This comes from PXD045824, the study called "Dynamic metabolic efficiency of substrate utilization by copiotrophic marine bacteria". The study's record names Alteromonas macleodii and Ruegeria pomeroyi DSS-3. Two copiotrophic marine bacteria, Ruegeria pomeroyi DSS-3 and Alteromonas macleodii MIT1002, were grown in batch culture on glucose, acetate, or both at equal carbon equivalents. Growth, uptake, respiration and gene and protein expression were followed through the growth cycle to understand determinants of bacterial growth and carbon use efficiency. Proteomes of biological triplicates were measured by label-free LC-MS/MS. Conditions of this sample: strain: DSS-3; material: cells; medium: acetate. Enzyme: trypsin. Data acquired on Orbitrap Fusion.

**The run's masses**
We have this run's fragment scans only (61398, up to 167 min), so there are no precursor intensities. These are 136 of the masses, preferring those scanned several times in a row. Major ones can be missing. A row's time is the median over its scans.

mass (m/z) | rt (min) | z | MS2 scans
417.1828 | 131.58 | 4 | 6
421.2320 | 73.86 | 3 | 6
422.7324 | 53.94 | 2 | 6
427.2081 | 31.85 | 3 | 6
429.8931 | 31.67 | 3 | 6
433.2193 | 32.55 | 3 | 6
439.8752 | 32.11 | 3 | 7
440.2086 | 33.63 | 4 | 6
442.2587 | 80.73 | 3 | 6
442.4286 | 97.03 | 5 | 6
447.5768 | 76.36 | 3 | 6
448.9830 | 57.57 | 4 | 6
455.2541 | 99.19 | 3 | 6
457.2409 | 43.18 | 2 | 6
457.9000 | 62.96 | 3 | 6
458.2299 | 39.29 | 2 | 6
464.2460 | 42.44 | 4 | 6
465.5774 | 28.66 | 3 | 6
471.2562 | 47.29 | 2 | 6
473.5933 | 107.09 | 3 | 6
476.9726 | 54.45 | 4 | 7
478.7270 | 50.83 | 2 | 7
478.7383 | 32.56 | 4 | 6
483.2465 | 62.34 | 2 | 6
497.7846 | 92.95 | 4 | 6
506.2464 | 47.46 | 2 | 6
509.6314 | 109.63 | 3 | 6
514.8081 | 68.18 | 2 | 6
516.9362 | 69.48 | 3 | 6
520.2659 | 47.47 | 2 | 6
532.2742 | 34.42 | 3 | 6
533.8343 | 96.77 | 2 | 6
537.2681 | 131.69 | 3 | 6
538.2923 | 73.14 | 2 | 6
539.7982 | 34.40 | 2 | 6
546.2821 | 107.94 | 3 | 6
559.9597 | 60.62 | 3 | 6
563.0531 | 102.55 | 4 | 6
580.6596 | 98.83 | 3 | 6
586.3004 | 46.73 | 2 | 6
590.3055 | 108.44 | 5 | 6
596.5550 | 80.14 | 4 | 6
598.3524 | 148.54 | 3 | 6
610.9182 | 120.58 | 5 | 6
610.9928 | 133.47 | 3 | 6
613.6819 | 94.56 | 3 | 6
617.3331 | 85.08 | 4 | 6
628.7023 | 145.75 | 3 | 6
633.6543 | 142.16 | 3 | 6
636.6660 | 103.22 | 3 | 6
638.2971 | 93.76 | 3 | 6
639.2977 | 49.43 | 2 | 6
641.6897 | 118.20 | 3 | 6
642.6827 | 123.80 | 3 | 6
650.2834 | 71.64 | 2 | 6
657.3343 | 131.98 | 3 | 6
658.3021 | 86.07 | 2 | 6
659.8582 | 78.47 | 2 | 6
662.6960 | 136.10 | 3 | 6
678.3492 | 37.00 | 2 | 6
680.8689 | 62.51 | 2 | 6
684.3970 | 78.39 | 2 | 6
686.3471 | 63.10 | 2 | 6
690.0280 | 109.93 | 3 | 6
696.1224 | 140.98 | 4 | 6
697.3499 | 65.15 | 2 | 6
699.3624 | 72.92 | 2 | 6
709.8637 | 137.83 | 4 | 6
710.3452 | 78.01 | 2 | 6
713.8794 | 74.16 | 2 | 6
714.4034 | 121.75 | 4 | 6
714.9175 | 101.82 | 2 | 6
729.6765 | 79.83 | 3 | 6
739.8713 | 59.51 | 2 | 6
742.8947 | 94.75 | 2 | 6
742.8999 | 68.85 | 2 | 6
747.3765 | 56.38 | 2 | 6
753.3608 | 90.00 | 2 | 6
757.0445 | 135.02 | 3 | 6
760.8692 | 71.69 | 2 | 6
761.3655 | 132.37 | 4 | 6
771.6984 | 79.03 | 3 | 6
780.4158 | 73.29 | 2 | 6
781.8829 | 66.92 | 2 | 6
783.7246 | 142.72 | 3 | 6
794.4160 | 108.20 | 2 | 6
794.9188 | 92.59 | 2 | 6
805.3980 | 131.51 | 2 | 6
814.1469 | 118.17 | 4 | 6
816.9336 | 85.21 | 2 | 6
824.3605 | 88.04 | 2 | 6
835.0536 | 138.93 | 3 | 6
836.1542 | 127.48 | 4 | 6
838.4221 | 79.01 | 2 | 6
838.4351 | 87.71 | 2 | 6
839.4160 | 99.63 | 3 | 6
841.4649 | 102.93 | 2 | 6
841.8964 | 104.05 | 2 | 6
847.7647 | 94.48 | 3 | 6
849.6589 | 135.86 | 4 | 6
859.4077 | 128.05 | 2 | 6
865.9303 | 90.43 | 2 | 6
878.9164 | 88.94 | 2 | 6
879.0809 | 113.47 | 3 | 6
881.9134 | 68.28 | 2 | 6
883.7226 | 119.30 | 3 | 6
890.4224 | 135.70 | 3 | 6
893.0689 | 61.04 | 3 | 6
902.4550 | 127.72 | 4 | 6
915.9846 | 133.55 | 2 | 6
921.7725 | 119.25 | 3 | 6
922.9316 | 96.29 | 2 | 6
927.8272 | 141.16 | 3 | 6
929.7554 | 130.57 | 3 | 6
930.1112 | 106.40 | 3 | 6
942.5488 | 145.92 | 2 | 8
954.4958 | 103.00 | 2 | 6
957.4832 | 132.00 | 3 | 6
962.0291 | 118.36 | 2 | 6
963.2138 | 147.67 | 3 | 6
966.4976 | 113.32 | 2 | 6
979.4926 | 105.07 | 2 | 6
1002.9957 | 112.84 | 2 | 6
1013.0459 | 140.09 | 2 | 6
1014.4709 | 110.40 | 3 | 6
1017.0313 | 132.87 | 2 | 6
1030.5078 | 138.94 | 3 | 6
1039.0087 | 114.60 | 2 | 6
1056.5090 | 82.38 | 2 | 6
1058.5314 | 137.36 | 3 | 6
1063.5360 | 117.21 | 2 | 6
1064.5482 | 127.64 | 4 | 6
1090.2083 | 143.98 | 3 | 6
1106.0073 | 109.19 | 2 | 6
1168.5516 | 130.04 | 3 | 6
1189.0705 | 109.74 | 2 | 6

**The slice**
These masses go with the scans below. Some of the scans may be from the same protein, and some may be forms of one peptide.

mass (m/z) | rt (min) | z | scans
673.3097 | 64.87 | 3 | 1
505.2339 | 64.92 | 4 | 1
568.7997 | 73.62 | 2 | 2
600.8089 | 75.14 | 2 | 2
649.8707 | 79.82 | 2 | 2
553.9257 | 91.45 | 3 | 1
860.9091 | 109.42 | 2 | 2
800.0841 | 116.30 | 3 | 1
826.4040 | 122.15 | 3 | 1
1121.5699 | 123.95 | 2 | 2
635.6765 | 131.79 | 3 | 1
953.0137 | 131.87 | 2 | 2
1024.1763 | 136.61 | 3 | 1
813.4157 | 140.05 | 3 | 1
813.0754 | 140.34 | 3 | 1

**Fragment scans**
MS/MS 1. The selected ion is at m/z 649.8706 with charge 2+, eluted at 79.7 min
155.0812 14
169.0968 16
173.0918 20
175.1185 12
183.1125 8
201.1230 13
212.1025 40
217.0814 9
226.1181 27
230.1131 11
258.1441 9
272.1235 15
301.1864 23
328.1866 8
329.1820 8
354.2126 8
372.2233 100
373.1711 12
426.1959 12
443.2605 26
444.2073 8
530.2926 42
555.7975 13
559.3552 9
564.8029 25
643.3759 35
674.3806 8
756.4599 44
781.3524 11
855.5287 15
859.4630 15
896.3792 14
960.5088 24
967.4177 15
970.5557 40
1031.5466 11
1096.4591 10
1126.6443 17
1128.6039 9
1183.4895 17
First choice: ATGVDVLISAPQK - confident, 99%
Source protein: Aminotransferase family protein (SPO1370, Q5LTP3)
Peaks accounted for:
155.0812 14 b2-H2O
169.0968 16 int. AP
173.0918 20 b2
175.1185 12 ?
183.1125 8 int. IS-H2O
201.1230 13 int. IS
212.1025 40 b3-H2O
217.0814 9 ?
226.1181 27 int. PQ
230.1131 11 b3
258.1441 9 y2-NH3
272.1235 15 int. GVD
301.1864 23 a4
328.1866 8 int. DVL
329.1820 8 b4
354.2126 8 y3-H2O
372.2233 100 y3
373.1711 12 int. TGVD
426.1959 12 b5-H2O
443.2605 26 y4
444.2073 8 b5
530.2926 42 y5
555.7975 13 ?
559.3552 9 ?
564.8029 25 ?
643.3759 35 y6
674.3806 8 ?
756.4599 44 y7
781.3524 11 ?
855.5287 15 y8
859.4630 15 ?
896.3792 14 ?
960.5088 24 ?
967.4177 15 ?
970.5557 40 y9
1031.5466 11 ?
1096.4591 10 ?
1126.6443 17 y11
1128.6039 9 ?
1183.4895 17 ?

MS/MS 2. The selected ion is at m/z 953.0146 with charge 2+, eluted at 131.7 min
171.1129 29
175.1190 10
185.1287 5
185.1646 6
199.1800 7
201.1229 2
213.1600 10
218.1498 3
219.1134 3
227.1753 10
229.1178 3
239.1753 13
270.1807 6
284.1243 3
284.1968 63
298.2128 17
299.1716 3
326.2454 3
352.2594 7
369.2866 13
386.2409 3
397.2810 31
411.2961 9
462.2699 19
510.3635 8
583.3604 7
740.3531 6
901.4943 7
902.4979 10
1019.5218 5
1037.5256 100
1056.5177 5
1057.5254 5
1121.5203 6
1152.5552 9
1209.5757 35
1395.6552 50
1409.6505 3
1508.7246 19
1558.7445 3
First choice: VALLIWGDPSLYDSSLR - probable, 90%
Source protein: Precorrin-6A synthase [deacetylating] (cobF, Q5LPH4)
Peaks accounted for:
171.1129 29 b2
175.1190 10 y1
185.1287 5 int. AL
185.1646 6 ?
199.1800 7 int. LL-CO
201.1229 2 int. SL
213.1600 10 ?
218.1498 3 ?
219.1134 3 ?
227.1753 10 int. LL
229.1178 3 ?
239.1753 13 ?
270.1807 6 ?
284.1243 3 ?
284.1968 63 b3
298.2128 17 int. ALL
299.1716 3 ?
326.2454 3 ?
352.2594 7 ?
369.2866 13 a4
386.2409 3 ?
397.2810 31 b4
411.2961 9 int. ALLI
462.2699 19 y4
510.3635 8 b5
583.3604 7 ?
740.3531 6 y6
901.4943 7 ?
902.4979 10 ?
1019.5218 5 y9-H2O
1037.5256 100 y9
1056.5177 5 ?
1057.5254 5 ?
1121.5203 6 ?
1152.5552 9 y10
1209.5757 35 y11
1395.6552 50 y12
1409.6505 3 ?
1508.7246 19 ?
1558.7445 3 ?

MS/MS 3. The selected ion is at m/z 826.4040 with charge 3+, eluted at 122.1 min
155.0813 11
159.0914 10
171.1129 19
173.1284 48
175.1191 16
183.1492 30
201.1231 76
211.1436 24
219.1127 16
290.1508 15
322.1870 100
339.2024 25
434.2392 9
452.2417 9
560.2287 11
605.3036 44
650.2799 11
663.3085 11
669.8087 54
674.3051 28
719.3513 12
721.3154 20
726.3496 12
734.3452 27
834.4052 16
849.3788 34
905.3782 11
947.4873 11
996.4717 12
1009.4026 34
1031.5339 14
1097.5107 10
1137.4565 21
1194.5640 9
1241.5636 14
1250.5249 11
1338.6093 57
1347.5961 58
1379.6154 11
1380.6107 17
First choice: FAALGMQIAAGVPLQC[Carbamidomethyl]DEPADFR - confident, 99%
Source protein: Aminotransferase family protein (SPO1370, Q5LTP3)
Peaks accounted for:
155.0813 11 ?
159.0914 10 ?
171.1129 19 int. LG
173.1284 48 ?
175.1191 16 y1
183.1492 30 int. PL-CO
201.1231 76 ?
211.1436 24 int. PL
219.1127 16 b2
290.1508 15 b3
322.1870 100 y2
339.2024 25 int. PLQ
434.2392 9 ?
452.2417 9 ?
560.2287 11 y9-H2O++
605.3036 44 y5
650.2799 11 ?
663.3085 11 ?
669.8087 54 ?
674.3051 28 y11++
719.3513 12 b7
721.3154 20 ?
726.3496 12 ?
734.3452 27 y6
834.4052 16 ?
849.3788 34 y7
905.3782 11 ?
947.4873 11 ?
996.4717 12 ?
1009.4026 34 y8
1031.5339 14 b11
1097.5107 10 ?
1137.4565 21 y9
1194.5640 9 ?
1241.5636 14 ?
1250.5249 11 ?
1338.6093 57 ?
1347.5961 58 y11
1379.6154 11 ?
1380.6107 17 ?
Further peaks fit a co-eluting peptide: TVLPGSTFWNDWTK/2 at m/z 826.41, with b2 201.1231, y3 434.2392, y5 663.3085, y8 1097.5107, y10 1241.5636, y11 1338.6093

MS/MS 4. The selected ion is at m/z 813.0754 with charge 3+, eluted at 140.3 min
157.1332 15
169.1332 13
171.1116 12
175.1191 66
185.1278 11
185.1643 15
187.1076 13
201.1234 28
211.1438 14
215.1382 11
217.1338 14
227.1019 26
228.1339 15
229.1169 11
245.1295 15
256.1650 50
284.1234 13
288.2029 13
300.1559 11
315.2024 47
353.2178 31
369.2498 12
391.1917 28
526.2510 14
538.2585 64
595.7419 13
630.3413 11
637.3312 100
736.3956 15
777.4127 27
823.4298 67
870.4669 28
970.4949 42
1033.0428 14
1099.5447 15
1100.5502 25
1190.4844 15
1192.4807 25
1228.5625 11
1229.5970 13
First choice: AALLETVDPEGLEEFSVVFTDR - confident, 99%
Source protein: Aminotransferase family protein (SPO1370, Q5LTP3)
Peaks accounted for:
157.1332 15 int. AL-CO
169.1332 13 ?
171.1116 12 int. GL
175.1191 66 y1
185.1278 11 int. AL
185.1643 15 ?
187.1076 13 int. SV
201.1234 28 int. TV
211.1438 14 ?
215.1382 11 ?
217.1338 14 ?
227.1019 26 int. PE
228.1339 15 ?
229.1169 11 ?
245.1295 15 ?
256.1650 50 b3
284.1234 13 int. PEG
288.2029 13 ?
300.1559 11 int. EGL
315.2024 47 ?
353.2178 31 ?
369.2498 12 b4
391.1917 28 y3
526.2510 14 int. PEGLE
538.2585 64 y4
595.7419 13 ?
630.3413 11 ?
637.3312 100 y5
736.3956 15 y6
777.4127 27 ?
823.4298 67 y7
870.4669 28 ?
970.4949 42 y8
1033.0428 14 ?
1099.5447 15 y9
1100.5502 25 ?
1190.4844 15 ?
1192.4807 25 ?
1228.5625 11 y10
1229.5970 13 ?

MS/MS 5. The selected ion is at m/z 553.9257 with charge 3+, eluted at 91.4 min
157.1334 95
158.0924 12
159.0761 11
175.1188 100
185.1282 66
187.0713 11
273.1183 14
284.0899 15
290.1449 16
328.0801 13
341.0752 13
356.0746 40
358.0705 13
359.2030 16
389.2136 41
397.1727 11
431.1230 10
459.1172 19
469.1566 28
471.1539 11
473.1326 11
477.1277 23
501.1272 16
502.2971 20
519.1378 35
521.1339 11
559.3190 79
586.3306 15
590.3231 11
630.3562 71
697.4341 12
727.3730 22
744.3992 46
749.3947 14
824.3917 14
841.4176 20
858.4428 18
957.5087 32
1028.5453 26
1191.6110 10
First choice: no reliable match

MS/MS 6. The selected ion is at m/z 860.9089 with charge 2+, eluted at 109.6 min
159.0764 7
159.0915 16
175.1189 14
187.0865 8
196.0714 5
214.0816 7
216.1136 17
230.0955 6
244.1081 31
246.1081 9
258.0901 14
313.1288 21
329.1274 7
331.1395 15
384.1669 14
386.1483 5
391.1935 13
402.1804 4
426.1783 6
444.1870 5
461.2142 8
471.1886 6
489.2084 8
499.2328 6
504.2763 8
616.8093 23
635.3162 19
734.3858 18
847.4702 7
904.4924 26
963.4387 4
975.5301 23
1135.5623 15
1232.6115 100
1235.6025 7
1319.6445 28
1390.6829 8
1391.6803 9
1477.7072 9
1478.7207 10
First choice: GWSASPC[Carbamidomethyl]AGLVMLSER - confident, 99%
Source protein: Aminotransferase family protein (SPO1370, Q5LTP3)
Peaks accounted for:
159.0764 7 int. SA
159.0915 16 immonium W
175.1189 14 y1
187.0865 8 ?
196.0714 5 ?
214.0816 7 ?
216.1136 17 a2
230.0955 6 int. PC[Carbamidomethyl]-CO
244.1081 31 b2
246.1081 9 int. SAS
258.0901 14 int. PC[Carbamidomethyl]
313.1288 21 b3-H2O
329.1274 7 int. PC[Carbamidomethyl]A
331.1395 15 b3
384.1669 14 b4-H2O
386.1483 5 int. PC[Carbamidomethyl]AG
391.1935 13 y3
402.1804 4 b4
426.1783 6 ?
444.1870 5 ?
461.2142 8 a5
471.1886 6 ?
489.2084 8 b5
499.2328 6 int. PC[Carbamidomethyl]AGL
504.2763 8 y4
616.8093 23 y11++
635.3162 19 y5
734.3858 18 y6
847.4702 7 y7
904.4924 26 y8
963.4387 4 ?
975.5301 23 y9
1135.5623 15 y10
1232.6115 100 y11
1235.6025 7 ?
1319.6445 28 y12
1390.6829 8 y13
1391.6803 9 y13 isotope
1477.7072 9 y14
1478.7207 10 y14 isotope

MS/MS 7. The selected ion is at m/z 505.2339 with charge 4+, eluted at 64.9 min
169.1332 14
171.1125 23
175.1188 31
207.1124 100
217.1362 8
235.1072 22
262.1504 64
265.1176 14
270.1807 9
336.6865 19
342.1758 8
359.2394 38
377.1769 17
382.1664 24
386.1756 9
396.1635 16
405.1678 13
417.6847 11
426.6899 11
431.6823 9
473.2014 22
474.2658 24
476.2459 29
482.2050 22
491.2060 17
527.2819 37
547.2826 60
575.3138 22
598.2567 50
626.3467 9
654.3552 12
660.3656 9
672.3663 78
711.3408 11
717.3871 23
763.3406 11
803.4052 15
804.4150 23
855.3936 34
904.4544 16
First choice: AYEGGGHAYHATMPTDALR - probable, 90%
Source protein: Aminotransferase family protein (SPO1370, Q5LTP3)
Peaks accounted for:
169.1332 14 ?
171.1125 23 ?
175.1188 31 y1
207.1124 100 a2
217.1362 8 ?
235.1072 22 b2
262.1504 64 ?
265.1176 14 ?
270.1807 9 ?
336.6865 19 y6++
342.1758 8 ?
359.2394 38 y3
377.1769 17 ?
382.1664 24 ?
386.1756 9 ?
396.1635 16 ?
405.1678 13 ?
417.6847 11 ?
426.6899 11 ?
431.6823 9 ?
473.2014 22 ?
474.2658 24 y4
476.2459 29 ?
482.2050 22 ?
491.2060 17 ?
527.2819 37 ?
547.2826 60 ?
575.3138 22 y5
598.2567 50 ?
626.3467 9 ?
654.3552 12 y6-H2O
660.3656 9 ?
672.3663 78 y6
711.3408 11 ?
717.3871 23 ?
763.3406 11 ?
803.4052 15 y7
804.4150 23 ?
855.3936 34 ?
904.4544 16 y8
Further peaks fit a co-eluting peptide: GGRDPDISGLAVDSR/3 at m/z 505.59, with y2 262.1504, y3 377.1769, b4 386.1756, y4 476.2459, y5 547.2826, b6 598.2567, y6 660.3656, b7 711.3408, y7 717.3871, y8 804.4150, b9 855.3936

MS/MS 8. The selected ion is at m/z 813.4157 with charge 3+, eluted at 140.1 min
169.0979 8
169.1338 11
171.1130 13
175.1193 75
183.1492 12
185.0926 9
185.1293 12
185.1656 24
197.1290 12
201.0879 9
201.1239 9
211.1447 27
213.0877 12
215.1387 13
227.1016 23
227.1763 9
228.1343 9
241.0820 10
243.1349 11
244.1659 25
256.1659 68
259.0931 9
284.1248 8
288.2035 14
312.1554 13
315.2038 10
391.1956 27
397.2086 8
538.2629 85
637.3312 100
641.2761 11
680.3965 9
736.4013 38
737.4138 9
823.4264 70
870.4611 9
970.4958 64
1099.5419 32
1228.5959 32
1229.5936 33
First choice: AALLETVDPEGLEEFSVVFTDR selected as M+1 - probable, 90%
Source protein: Aminotransferase family protein (SPO1370, Q5LTP3)
Peaks accounted for:
169.0979 8 ?
169.1338 11 ?
171.1130 13 int. GL
175.1193 75 y1
183.1492 12 ?
185.0926 9 int. DP-CO
185.1293 12 int. AL
185.1656 24 ?
197.1290 12 ?
201.0879 9 ?
201.1239 9 int. TV
211.1447 27 ?
213.0877 12 int. DP
215.1387 13 int. LE-CO
227.1016 23 int. PE
227.1763 9 int. LL
228.1343 9 ?
241.0820 10 int. EE-H2O
243.1349 11 int. LE
244.1659 25 ?
256.1659 68 b3
259.0931 9 int. EE
284.1248 8 int. PEG
288.2035 14 ?
312.1554 13 int. VDP
315.2038 10 ?
391.1956 27 y3
397.2086 8 int. PEGL
538.2629 85 y4
637.3312 100 y5
641.2761 11 ?
680.3965 9 b7-H2O
736.4013 38 y6
737.4138 9 ?
823.4264 70 y7
870.4611 9 ?
970.4958 64 y8
1099.5419 32 y9
1228.5959 32 y10
1229.5936 33 y10 isotope

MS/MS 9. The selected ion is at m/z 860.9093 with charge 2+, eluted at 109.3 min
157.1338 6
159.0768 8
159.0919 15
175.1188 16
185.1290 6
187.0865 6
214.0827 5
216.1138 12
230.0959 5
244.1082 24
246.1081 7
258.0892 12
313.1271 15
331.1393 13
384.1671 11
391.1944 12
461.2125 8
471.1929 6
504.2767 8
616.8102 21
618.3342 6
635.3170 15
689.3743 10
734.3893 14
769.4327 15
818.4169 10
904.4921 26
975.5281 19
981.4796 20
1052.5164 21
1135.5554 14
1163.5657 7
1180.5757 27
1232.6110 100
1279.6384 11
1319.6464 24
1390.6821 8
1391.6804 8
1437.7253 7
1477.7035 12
The same precursor as scan 6 and at about the same time. The peaks in common include scan 6's y8, y9, y10, y11, y11++, y12, y13 and y14.
First choice: GWSASPC[Carbamidomethyl]AGLVMLSER - confident, 99%
Source protein: Aminotransferase family protein (SPO1370, Q5LTP3)
Peaks accounted for:
157.1338 6 ?
159.0768 8 int. SA
159.0919 15 immonium W
175.1188 16 y1
185.1290 6 ?
187.0865 6 ?
214.0827 5 ?
216.1138 12 a2
230.0959 5 int. PC[Carbamidomethyl]-CO
244.1082 24 b2
246.1081 7 int. SAS
258.0892 12 int. PC[Carbamidomethyl]
313.1271 15 b3-H2O
331.1393 13 b3
384.1671 11 b4-H2O
391.1944 12 y3
461.2125 8 ?
471.1929 6 ?
504.2767 8 y4
616.8102 21 y11++
618.3342 6 ?
635.3170 15 y5
689.3743 10 ?
734.3893 14 y6
769.4327 15 ?
818.4169 10 ?
904.4921 26 y8
975.5281 19 y9
981.4796 20 ?
1052.5164 21 ?
1135.5554 14 y10
1163.5657 7 ?
1180.5757 27 ?
1232.6110 100 y11
1279.6384 11 ?
1319.6464 24 y12
1390.6821 8 y13
1391.6804 8 y13 isotope
1437.7253 7 ?
1477.7035 12 y14

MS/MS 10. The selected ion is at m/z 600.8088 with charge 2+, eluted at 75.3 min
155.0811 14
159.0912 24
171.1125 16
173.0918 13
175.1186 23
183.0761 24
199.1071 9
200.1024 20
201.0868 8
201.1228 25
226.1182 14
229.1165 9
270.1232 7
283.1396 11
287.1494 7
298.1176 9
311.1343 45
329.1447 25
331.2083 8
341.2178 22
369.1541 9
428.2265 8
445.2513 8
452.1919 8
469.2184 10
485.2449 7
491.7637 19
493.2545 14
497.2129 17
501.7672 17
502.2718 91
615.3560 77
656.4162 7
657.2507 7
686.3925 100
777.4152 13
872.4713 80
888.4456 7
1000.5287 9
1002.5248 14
First choice: EAQWALGNGVR - confident, 99%
Source protein: Aminotransferase family protein (SPO1370, Q5LTP3)
Peaks accounted for:
155.0811 14 ?
159.0912 24 immonium W
171.1125 16 int. LG
173.0918 13 a2
175.1186 23 y1
183.0761 24 b2-H2O
199.1071 9 ?
200.1024 20 int. AQ
201.0868 8 b2
201.1228 25 ?
226.1182 14 ?
229.1165 9 ?
270.1232 7 ?
283.1396 11 ?
287.1494 7 ?
298.1176 9 ?
311.1343 45 b3-H2O
329.1447 25 b3
331.2083 8 y3
341.2178 22 ?
369.1541 9 ?
428.2265 8 y4-NH3
445.2513 8 y4
452.1919 8 ?
469.2184 10 ?
485.2449 7 y5-NH3
491.7637 19 ?
493.2545 14 ?
497.2129 17 b4-H2O
501.7672 17 ?
502.2718 91 y5
615.3560 77 y6
656.4162 7 ?
657.2507 7 ?
686.3925 100 y7
777.4152 13 ?
872.4713 80 y8
888.4456 7 ?
1000.5287 9 y9
1002.5248 14 ?

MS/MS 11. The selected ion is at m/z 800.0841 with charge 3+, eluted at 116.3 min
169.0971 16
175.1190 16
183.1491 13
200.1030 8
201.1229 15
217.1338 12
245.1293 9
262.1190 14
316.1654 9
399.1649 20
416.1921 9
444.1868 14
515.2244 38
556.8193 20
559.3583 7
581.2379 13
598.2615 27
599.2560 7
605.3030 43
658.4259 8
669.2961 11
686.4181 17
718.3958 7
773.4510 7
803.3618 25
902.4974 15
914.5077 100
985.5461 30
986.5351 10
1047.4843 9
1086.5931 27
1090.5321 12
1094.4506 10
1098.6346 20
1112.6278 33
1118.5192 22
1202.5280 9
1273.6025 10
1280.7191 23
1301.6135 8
First choice: RSGNESTAPFAPAPIEDVVTAIR - probable, 90%
Source protein: Aminotransferase family protein (SPO1370, Q5LTP3)
Peaks accounted for:
169.0971 16 ?
175.1190 16 y1
183.1491 13 ?
200.1030 8 ?
201.1229 15 ?
217.1338 12 ?
245.1293 9 ?
262.1190 14 ?
316.1654 9 int. APF
399.1649 20 ?
416.1921 9 ?
444.1868 14 ?
515.2244 38 ?
556.8193 20 y10++
559.3583 7 y5
581.2379 13 ?
598.2615 27 ?
599.2560 7 ?
605.3030 43 ?
658.4259 8 y6
669.2961 11 ?
686.4181 17 ?
718.3958 7 ?
773.4510 7 y7
803.3618 25 b8
902.4974 15 y8
914.5077 100 ?
985.5461 30 ?
986.5351 10 ?
1047.4843 9 b10
1086.5931 27 ?
1090.5321 12 a11
1094.4506 10 ?
1098.6346 20 ?
1112.6278 33 y10
1118.5192 22 b11
1202.5280 9 ?
1273.6025 10 ?
1280.7191 23 y12
1301.6135 8 ?

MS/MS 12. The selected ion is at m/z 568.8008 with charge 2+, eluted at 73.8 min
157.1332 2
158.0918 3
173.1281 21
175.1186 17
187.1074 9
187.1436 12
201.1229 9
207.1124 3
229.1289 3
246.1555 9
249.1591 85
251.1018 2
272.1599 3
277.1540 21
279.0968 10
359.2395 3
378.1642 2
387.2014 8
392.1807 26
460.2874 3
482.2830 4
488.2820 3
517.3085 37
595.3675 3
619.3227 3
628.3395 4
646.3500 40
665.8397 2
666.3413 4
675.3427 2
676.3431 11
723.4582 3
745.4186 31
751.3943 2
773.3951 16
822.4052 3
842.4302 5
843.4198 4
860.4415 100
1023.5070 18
First choice: LYDVEGTIAR - confident, 99%
Source protein: Aminotransferase family protein (SPO1370, Q5LTP3)
Peaks accounted for:
157.1332 2 ?
158.0918 3 y1-NH3
173.1281 21 ?
175.1186 17 y1
187.1074 9 ?
187.1436 12 ?
201.1229 9 ?
207.1124 3 ?
229.1289 3 y2-NH3
246.1555 9 y2
249.1591 85 a2
251.1018 2 int. YD-CO
272.1599 3 ?
277.1540 21 b2
279.0968 10 int. YD
359.2395 3 y3
378.1642 2 int. YDV
387.2014 8 ?
392.1807 26 b3
460.2874 3 y4
482.2830 4 ?
488.2820 3 ?
517.3085 37 y5
595.3675 3 ?
619.3227 3 ?
628.3395 4 y6-H2O
646.3500 40 y6
665.8397 2 ?
666.3413 4 ?
675.3427 2 ?
676.3431 11 ?
723.4582 3 ?
745.4186 31 y7
751.3943 2 ?
773.3951 16 ?
822.4052 3 ?
842.4302 5 y8-H2O
843.4198 4 y8-NH3
860.4415 100 y8
1023.5070 18 y9
Further peaks fit a co-eluting peptide: TVAVYAEEDKLGLHR/3 at m/z 567.64, with b2 201.1229, b3 272.1599, y4 482.2830, y5 595.3675, y6 723.4582

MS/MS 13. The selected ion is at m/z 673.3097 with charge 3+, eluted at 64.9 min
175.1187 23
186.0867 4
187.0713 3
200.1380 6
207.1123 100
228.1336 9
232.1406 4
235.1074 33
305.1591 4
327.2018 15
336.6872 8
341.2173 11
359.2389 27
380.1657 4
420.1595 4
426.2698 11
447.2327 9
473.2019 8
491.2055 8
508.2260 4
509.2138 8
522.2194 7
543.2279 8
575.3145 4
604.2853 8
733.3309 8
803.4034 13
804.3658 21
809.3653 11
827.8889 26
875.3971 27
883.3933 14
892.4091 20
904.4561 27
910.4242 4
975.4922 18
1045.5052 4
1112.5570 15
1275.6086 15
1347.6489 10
The same neutral mass as scan 7, in a different charge state and at about the same time. The peaks in common include that scan's b2, y1, y3, y5, y6++, y7 and y8.
First choice: AYEGGGHAYHATMPTDALR - confident, 99%
Source protein: Aminotransferase family protein (SPO1370, Q5LTP3)
Peaks accounted for:
175.1187 23 y1
186.0867 4 ?
187.0713 3 int. EG
200.1380 6 ?
207.1123 100 a2
228.1336 9 ?
232.1406 4 ?
235.1074 33 b2
305.1591 4 ?
327.2018 15 ?
336.6872 8 y6++
341.2173 11 ?
359.2389 27 y3
380.1657 4 ?
420.1595 4 ?
426.2698 11 ?
447.2327 9 ?
473.2019 8 ?
491.2055 8 ?
508.2260 4 ?
509.2138 8 ?
522.2194 7 b10++
543.2279 8 ?
575.3145 4 y5
604.2853 8 ?
733.3309 8 ?
803.4034 13 y7
804.3658 21 ?
809.3653 11 ?
827.8889 26 y16++
875.3971 27 ?
883.3933 14 ?
892.4091 20 y17++
904.4561 27 y8
910.4242 4 ?
975.4922 18 y9
1045.5052 4 ?
1112.5570 15 y10
1275.6086 15 y11
1347.6489 10 ?

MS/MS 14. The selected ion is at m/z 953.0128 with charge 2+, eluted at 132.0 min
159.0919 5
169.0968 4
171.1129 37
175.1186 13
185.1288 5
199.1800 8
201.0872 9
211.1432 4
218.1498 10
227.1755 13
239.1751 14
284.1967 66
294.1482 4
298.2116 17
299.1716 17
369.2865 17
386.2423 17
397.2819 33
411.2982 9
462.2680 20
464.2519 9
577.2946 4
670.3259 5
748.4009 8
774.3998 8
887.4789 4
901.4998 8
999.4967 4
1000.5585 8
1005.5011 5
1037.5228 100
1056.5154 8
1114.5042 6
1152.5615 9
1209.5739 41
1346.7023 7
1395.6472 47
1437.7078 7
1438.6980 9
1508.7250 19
Same precursor as scan 2 and at about the same time. The peaks in common include scan 2's b3, b4, y1, y4, y9, y10, y11 and y12.
First choice: VALLIWGDPSLYDSSLR - confident, 99%
Source protein: Precorrin-6A synthase [deacetylating] (cobF, Q5LPH4)
Peaks accounted for:
159.0919 5 immonium W
169.0968 4 ?
171.1129 37 b2
175.1186 13 y1
185.1288 5 int. AL
199.1800 8 int. LL-CO
201.0872 9 ?
211.1432 4 ?
218.1498 10 ?
227.1755 13 int. LL
239.1751 14 ?
284.1967 66 b3
294.1482 4 ?
298.2116 17 int. ALL
299.1716 17 ?
369.2865 17 a4
386.2423 17 ?
397.2819 33 b4
411.2982 9 int. ALLI
462.2680 20 y4
464.2519 9 ?
577.2946 4 y5
670.3259 5 ?
748.4009 8 ?
774.3998 8 ?
887.4789 4 ?
901.4998 8 ?
999.4967 4 ?
1000.5585 8 ?
1005.5011 5 ?
1037.5228 100 y9
1056.5154 8 ?
1114.5042 6 ?
1152.5615 9 y10
1209.5739 41 y11
1346.7023 7 ?
1395.6472 47 y12
1437.7078 7 ?
1438.6980 9 ?
1508.7250 19 y13

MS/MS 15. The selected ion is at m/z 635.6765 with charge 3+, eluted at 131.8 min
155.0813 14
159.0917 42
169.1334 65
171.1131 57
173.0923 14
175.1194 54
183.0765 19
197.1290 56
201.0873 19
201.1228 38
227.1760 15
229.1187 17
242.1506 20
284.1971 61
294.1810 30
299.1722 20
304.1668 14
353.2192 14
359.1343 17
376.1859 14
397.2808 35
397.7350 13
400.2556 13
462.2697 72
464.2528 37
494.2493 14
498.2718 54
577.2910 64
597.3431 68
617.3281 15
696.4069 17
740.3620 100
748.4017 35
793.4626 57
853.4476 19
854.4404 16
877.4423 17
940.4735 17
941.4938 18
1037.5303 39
Same neutral mass as scan 14, at another charge and at about the same time. Shared peaks include scan 14's b2, b3, b4, y1, y4, y5 and y9.
First choice: VALLIWGDPSLYDSSLR - confident, 99%
Source protein: Precorrin-6A synthase [deacetylating] (cobF, Q5LPH4)
Peaks accounted for:
155.0813 14 ?
159.0917 42 immonium W
169.1334 65 ?
171.1131 57 b2
173.0923 14 ?
175.1194 54 y1
183.0765 19 ?
197.1290 56 ?
201.0873 19 ?
201.1228 38 int. SL
227.1760 15 int. LL
229.1187 17 ?
242.1506 20 ?
284.1971 61 b3
294.1810 30 ?
299.1722 20 ?
304.1668 14 ?
353.2192 14 ?
359.1343 17 int. WGD
376.1859 14 ?
397.2808 35 b4
397.7350 13 ?
400.2556 13 ?
462.2697 72 y4
464.2528 37 ?
494.2493 14 ?
498.2718 54 ?
577.2910 64 y5
597.3431 68 ?
617.3281 15 ?
696.4069 17 ?
740.3620 100 y6
748.4017 35 ?
793.4626 57 ?
853.4476 19 y7
854.4404 16 ?
877.4423 17 ?
940.4735 17 y8
941.4938 18 ?
1037.5303 39 y9

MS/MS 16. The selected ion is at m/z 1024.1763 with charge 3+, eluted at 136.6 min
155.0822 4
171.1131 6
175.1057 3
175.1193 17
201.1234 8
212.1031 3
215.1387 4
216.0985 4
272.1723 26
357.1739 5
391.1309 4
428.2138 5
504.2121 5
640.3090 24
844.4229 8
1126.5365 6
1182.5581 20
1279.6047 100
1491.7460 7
First choice: DISGMLGAVYNTDAVAVIPGGGTYAMEAVAR selected as M+1 - possible, 60%; or something unlisted - possible, 40%
Source protein: Aminotransferase family protein (SPO1370, Q5LTP3), if the peptide is right
Peaks accounted for:
155.0822 4 int. PG
171.1131 6 int. LG
175.1057 3 ?
175.1193 17 y1
201.1234 8 a2
212.1031 3 int. PGG
215.1387 4 ?
216.0985 4 int. NT
272.1723 26 ?
357.1739 5 int. DAVA
391.1309 4 ?
428.2138 5 ?
504.2121 5 b5
640.3090 24 y13++
844.4229 8 b9
1126.5365 6 ?
1182.5581 20 y12
1279.6047 100 y13
1491.7460 7 ?

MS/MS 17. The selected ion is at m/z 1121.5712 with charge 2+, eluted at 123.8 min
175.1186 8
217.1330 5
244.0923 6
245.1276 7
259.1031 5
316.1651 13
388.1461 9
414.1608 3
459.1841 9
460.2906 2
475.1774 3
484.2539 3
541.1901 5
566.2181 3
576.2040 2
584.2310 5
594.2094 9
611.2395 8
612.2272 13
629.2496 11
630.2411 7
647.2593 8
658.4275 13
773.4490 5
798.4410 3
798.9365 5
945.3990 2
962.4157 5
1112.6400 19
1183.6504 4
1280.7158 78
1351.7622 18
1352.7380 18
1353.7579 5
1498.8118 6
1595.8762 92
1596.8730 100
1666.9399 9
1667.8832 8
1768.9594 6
Against scan 11, the neutral mass is about 156.10 Da lighter. The peaks in common include scan 11's y1, y6, y7, y10 and y12. Shifted by that mass: scan 11's b8 to 647.2593 (b7 here), b11 to 962.4157 (b10 here).
First choice: SGNESTAPFAPAPIEDVVTAIR - confident, 99%
Source protein: Aminotransferase family protein (SPO1370, Q5LTP3)
Peaks accounted for:
175.1186 8 y1
217.1330 5 int. PF-CO
244.0923 6 int. NE
245.1276 7 int. PF
259.1031 5 b3
316.1651 13 int. APF
388.1461 9 b4
414.1608 3 ?
459.1841 9 ?
460.2906 2 y4
475.1774 3 b5
484.2539 3 int. PFAPA
541.1901 5 ?
566.2181 3 ?
576.2040 2 ?
584.2310 5 ?
594.2094 9 ?
611.2395 8 ?
612.2272 13 ?
629.2496 11 b7-H2O
630.2411 7 b7-NH3
647.2593 8 b7
658.4275 13 y6
773.4490 5 y7
798.4410 3 y15++
798.9365 5 ?
945.3990 2 b10-NH3
962.4157 5 b10
1112.6400 19 y10
1183.6504 4 y11
1280.7158 78 y12
1351.7622 18 y13
1352.7380 18 ?
1353.7579 5 ?
1498.8118 6 y14
1595.8762 92 y15
1596.8730 100 y15 isotope
1666.9399 9 y16
1667.8832 8 ?
1768.9594 6 ?

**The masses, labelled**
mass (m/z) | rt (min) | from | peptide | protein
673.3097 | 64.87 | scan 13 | AYEGGGHAYHATMPTDALR | Aminotransferase family protein (Q5LTP3)
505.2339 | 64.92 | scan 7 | AYEGGGHAYHATMPTDALR | Aminotransferase family protein (Q5LTP3)
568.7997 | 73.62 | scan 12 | LYDVEGTIAR | Aminotransferase family protein (Q5LTP3)
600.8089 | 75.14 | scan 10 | EAQWALGNGVR | Aminotransferase family protein (Q5LTP3)
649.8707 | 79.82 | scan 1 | ATGVDVLISAPQK | Aminotransferase family protein (Q5LTP3)
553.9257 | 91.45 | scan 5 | unknown | -
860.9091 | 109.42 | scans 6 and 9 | GWSASPC[Carbamidomethyl]AGLVMLSER | Aminotransferase family protein (Q5LTP3)
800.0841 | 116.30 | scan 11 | RSGNESTAPFAPAPIEDVVTAIR | Aminotransferase family protein (Q5LTP3)
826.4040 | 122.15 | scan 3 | FAALGMQIAAGVPLQC[Carbamidomethyl]DEPADFR | Aminotransferase family protein (Q5LTP3)
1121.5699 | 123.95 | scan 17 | SGNESTAPFAPAPIEDVVTAIR | Aminotransferase family protein (Q5LTP3)
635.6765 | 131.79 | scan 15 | VALLIWGDPSLYDSSLR | cobF
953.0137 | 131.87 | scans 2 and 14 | VALLIWGDPSLYDSSLR | cobF
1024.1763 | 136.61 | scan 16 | DISGMLGAVYNTDAVAVIPGGGTYAMEAVAR selected as M+1 (uncertain) | Aminotransferase family protein (Q5LTP3), if the peptide is right
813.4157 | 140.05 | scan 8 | AALLETVDPEGLEEFSVVFTDR selected as M+1 | Aminotransferase family protein (Q5LTP3)
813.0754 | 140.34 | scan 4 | AALLETVDPEGLEEFSVVFTDR | Aminotransferase family protein (Q5LTP3)

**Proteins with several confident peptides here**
- Scans 1, 3, 4, 6, 7, 8, 9, 10, 11, 12, 13 and 17: 9 peptides of Aminotransferase family protein (SPO1370, Q5LTP3). These scans cover residues 2-23, 108-130, 185-213, 239-257, 276-286, 323-345 and 357-366 of its 375 residues. Scan 16 may belong here too.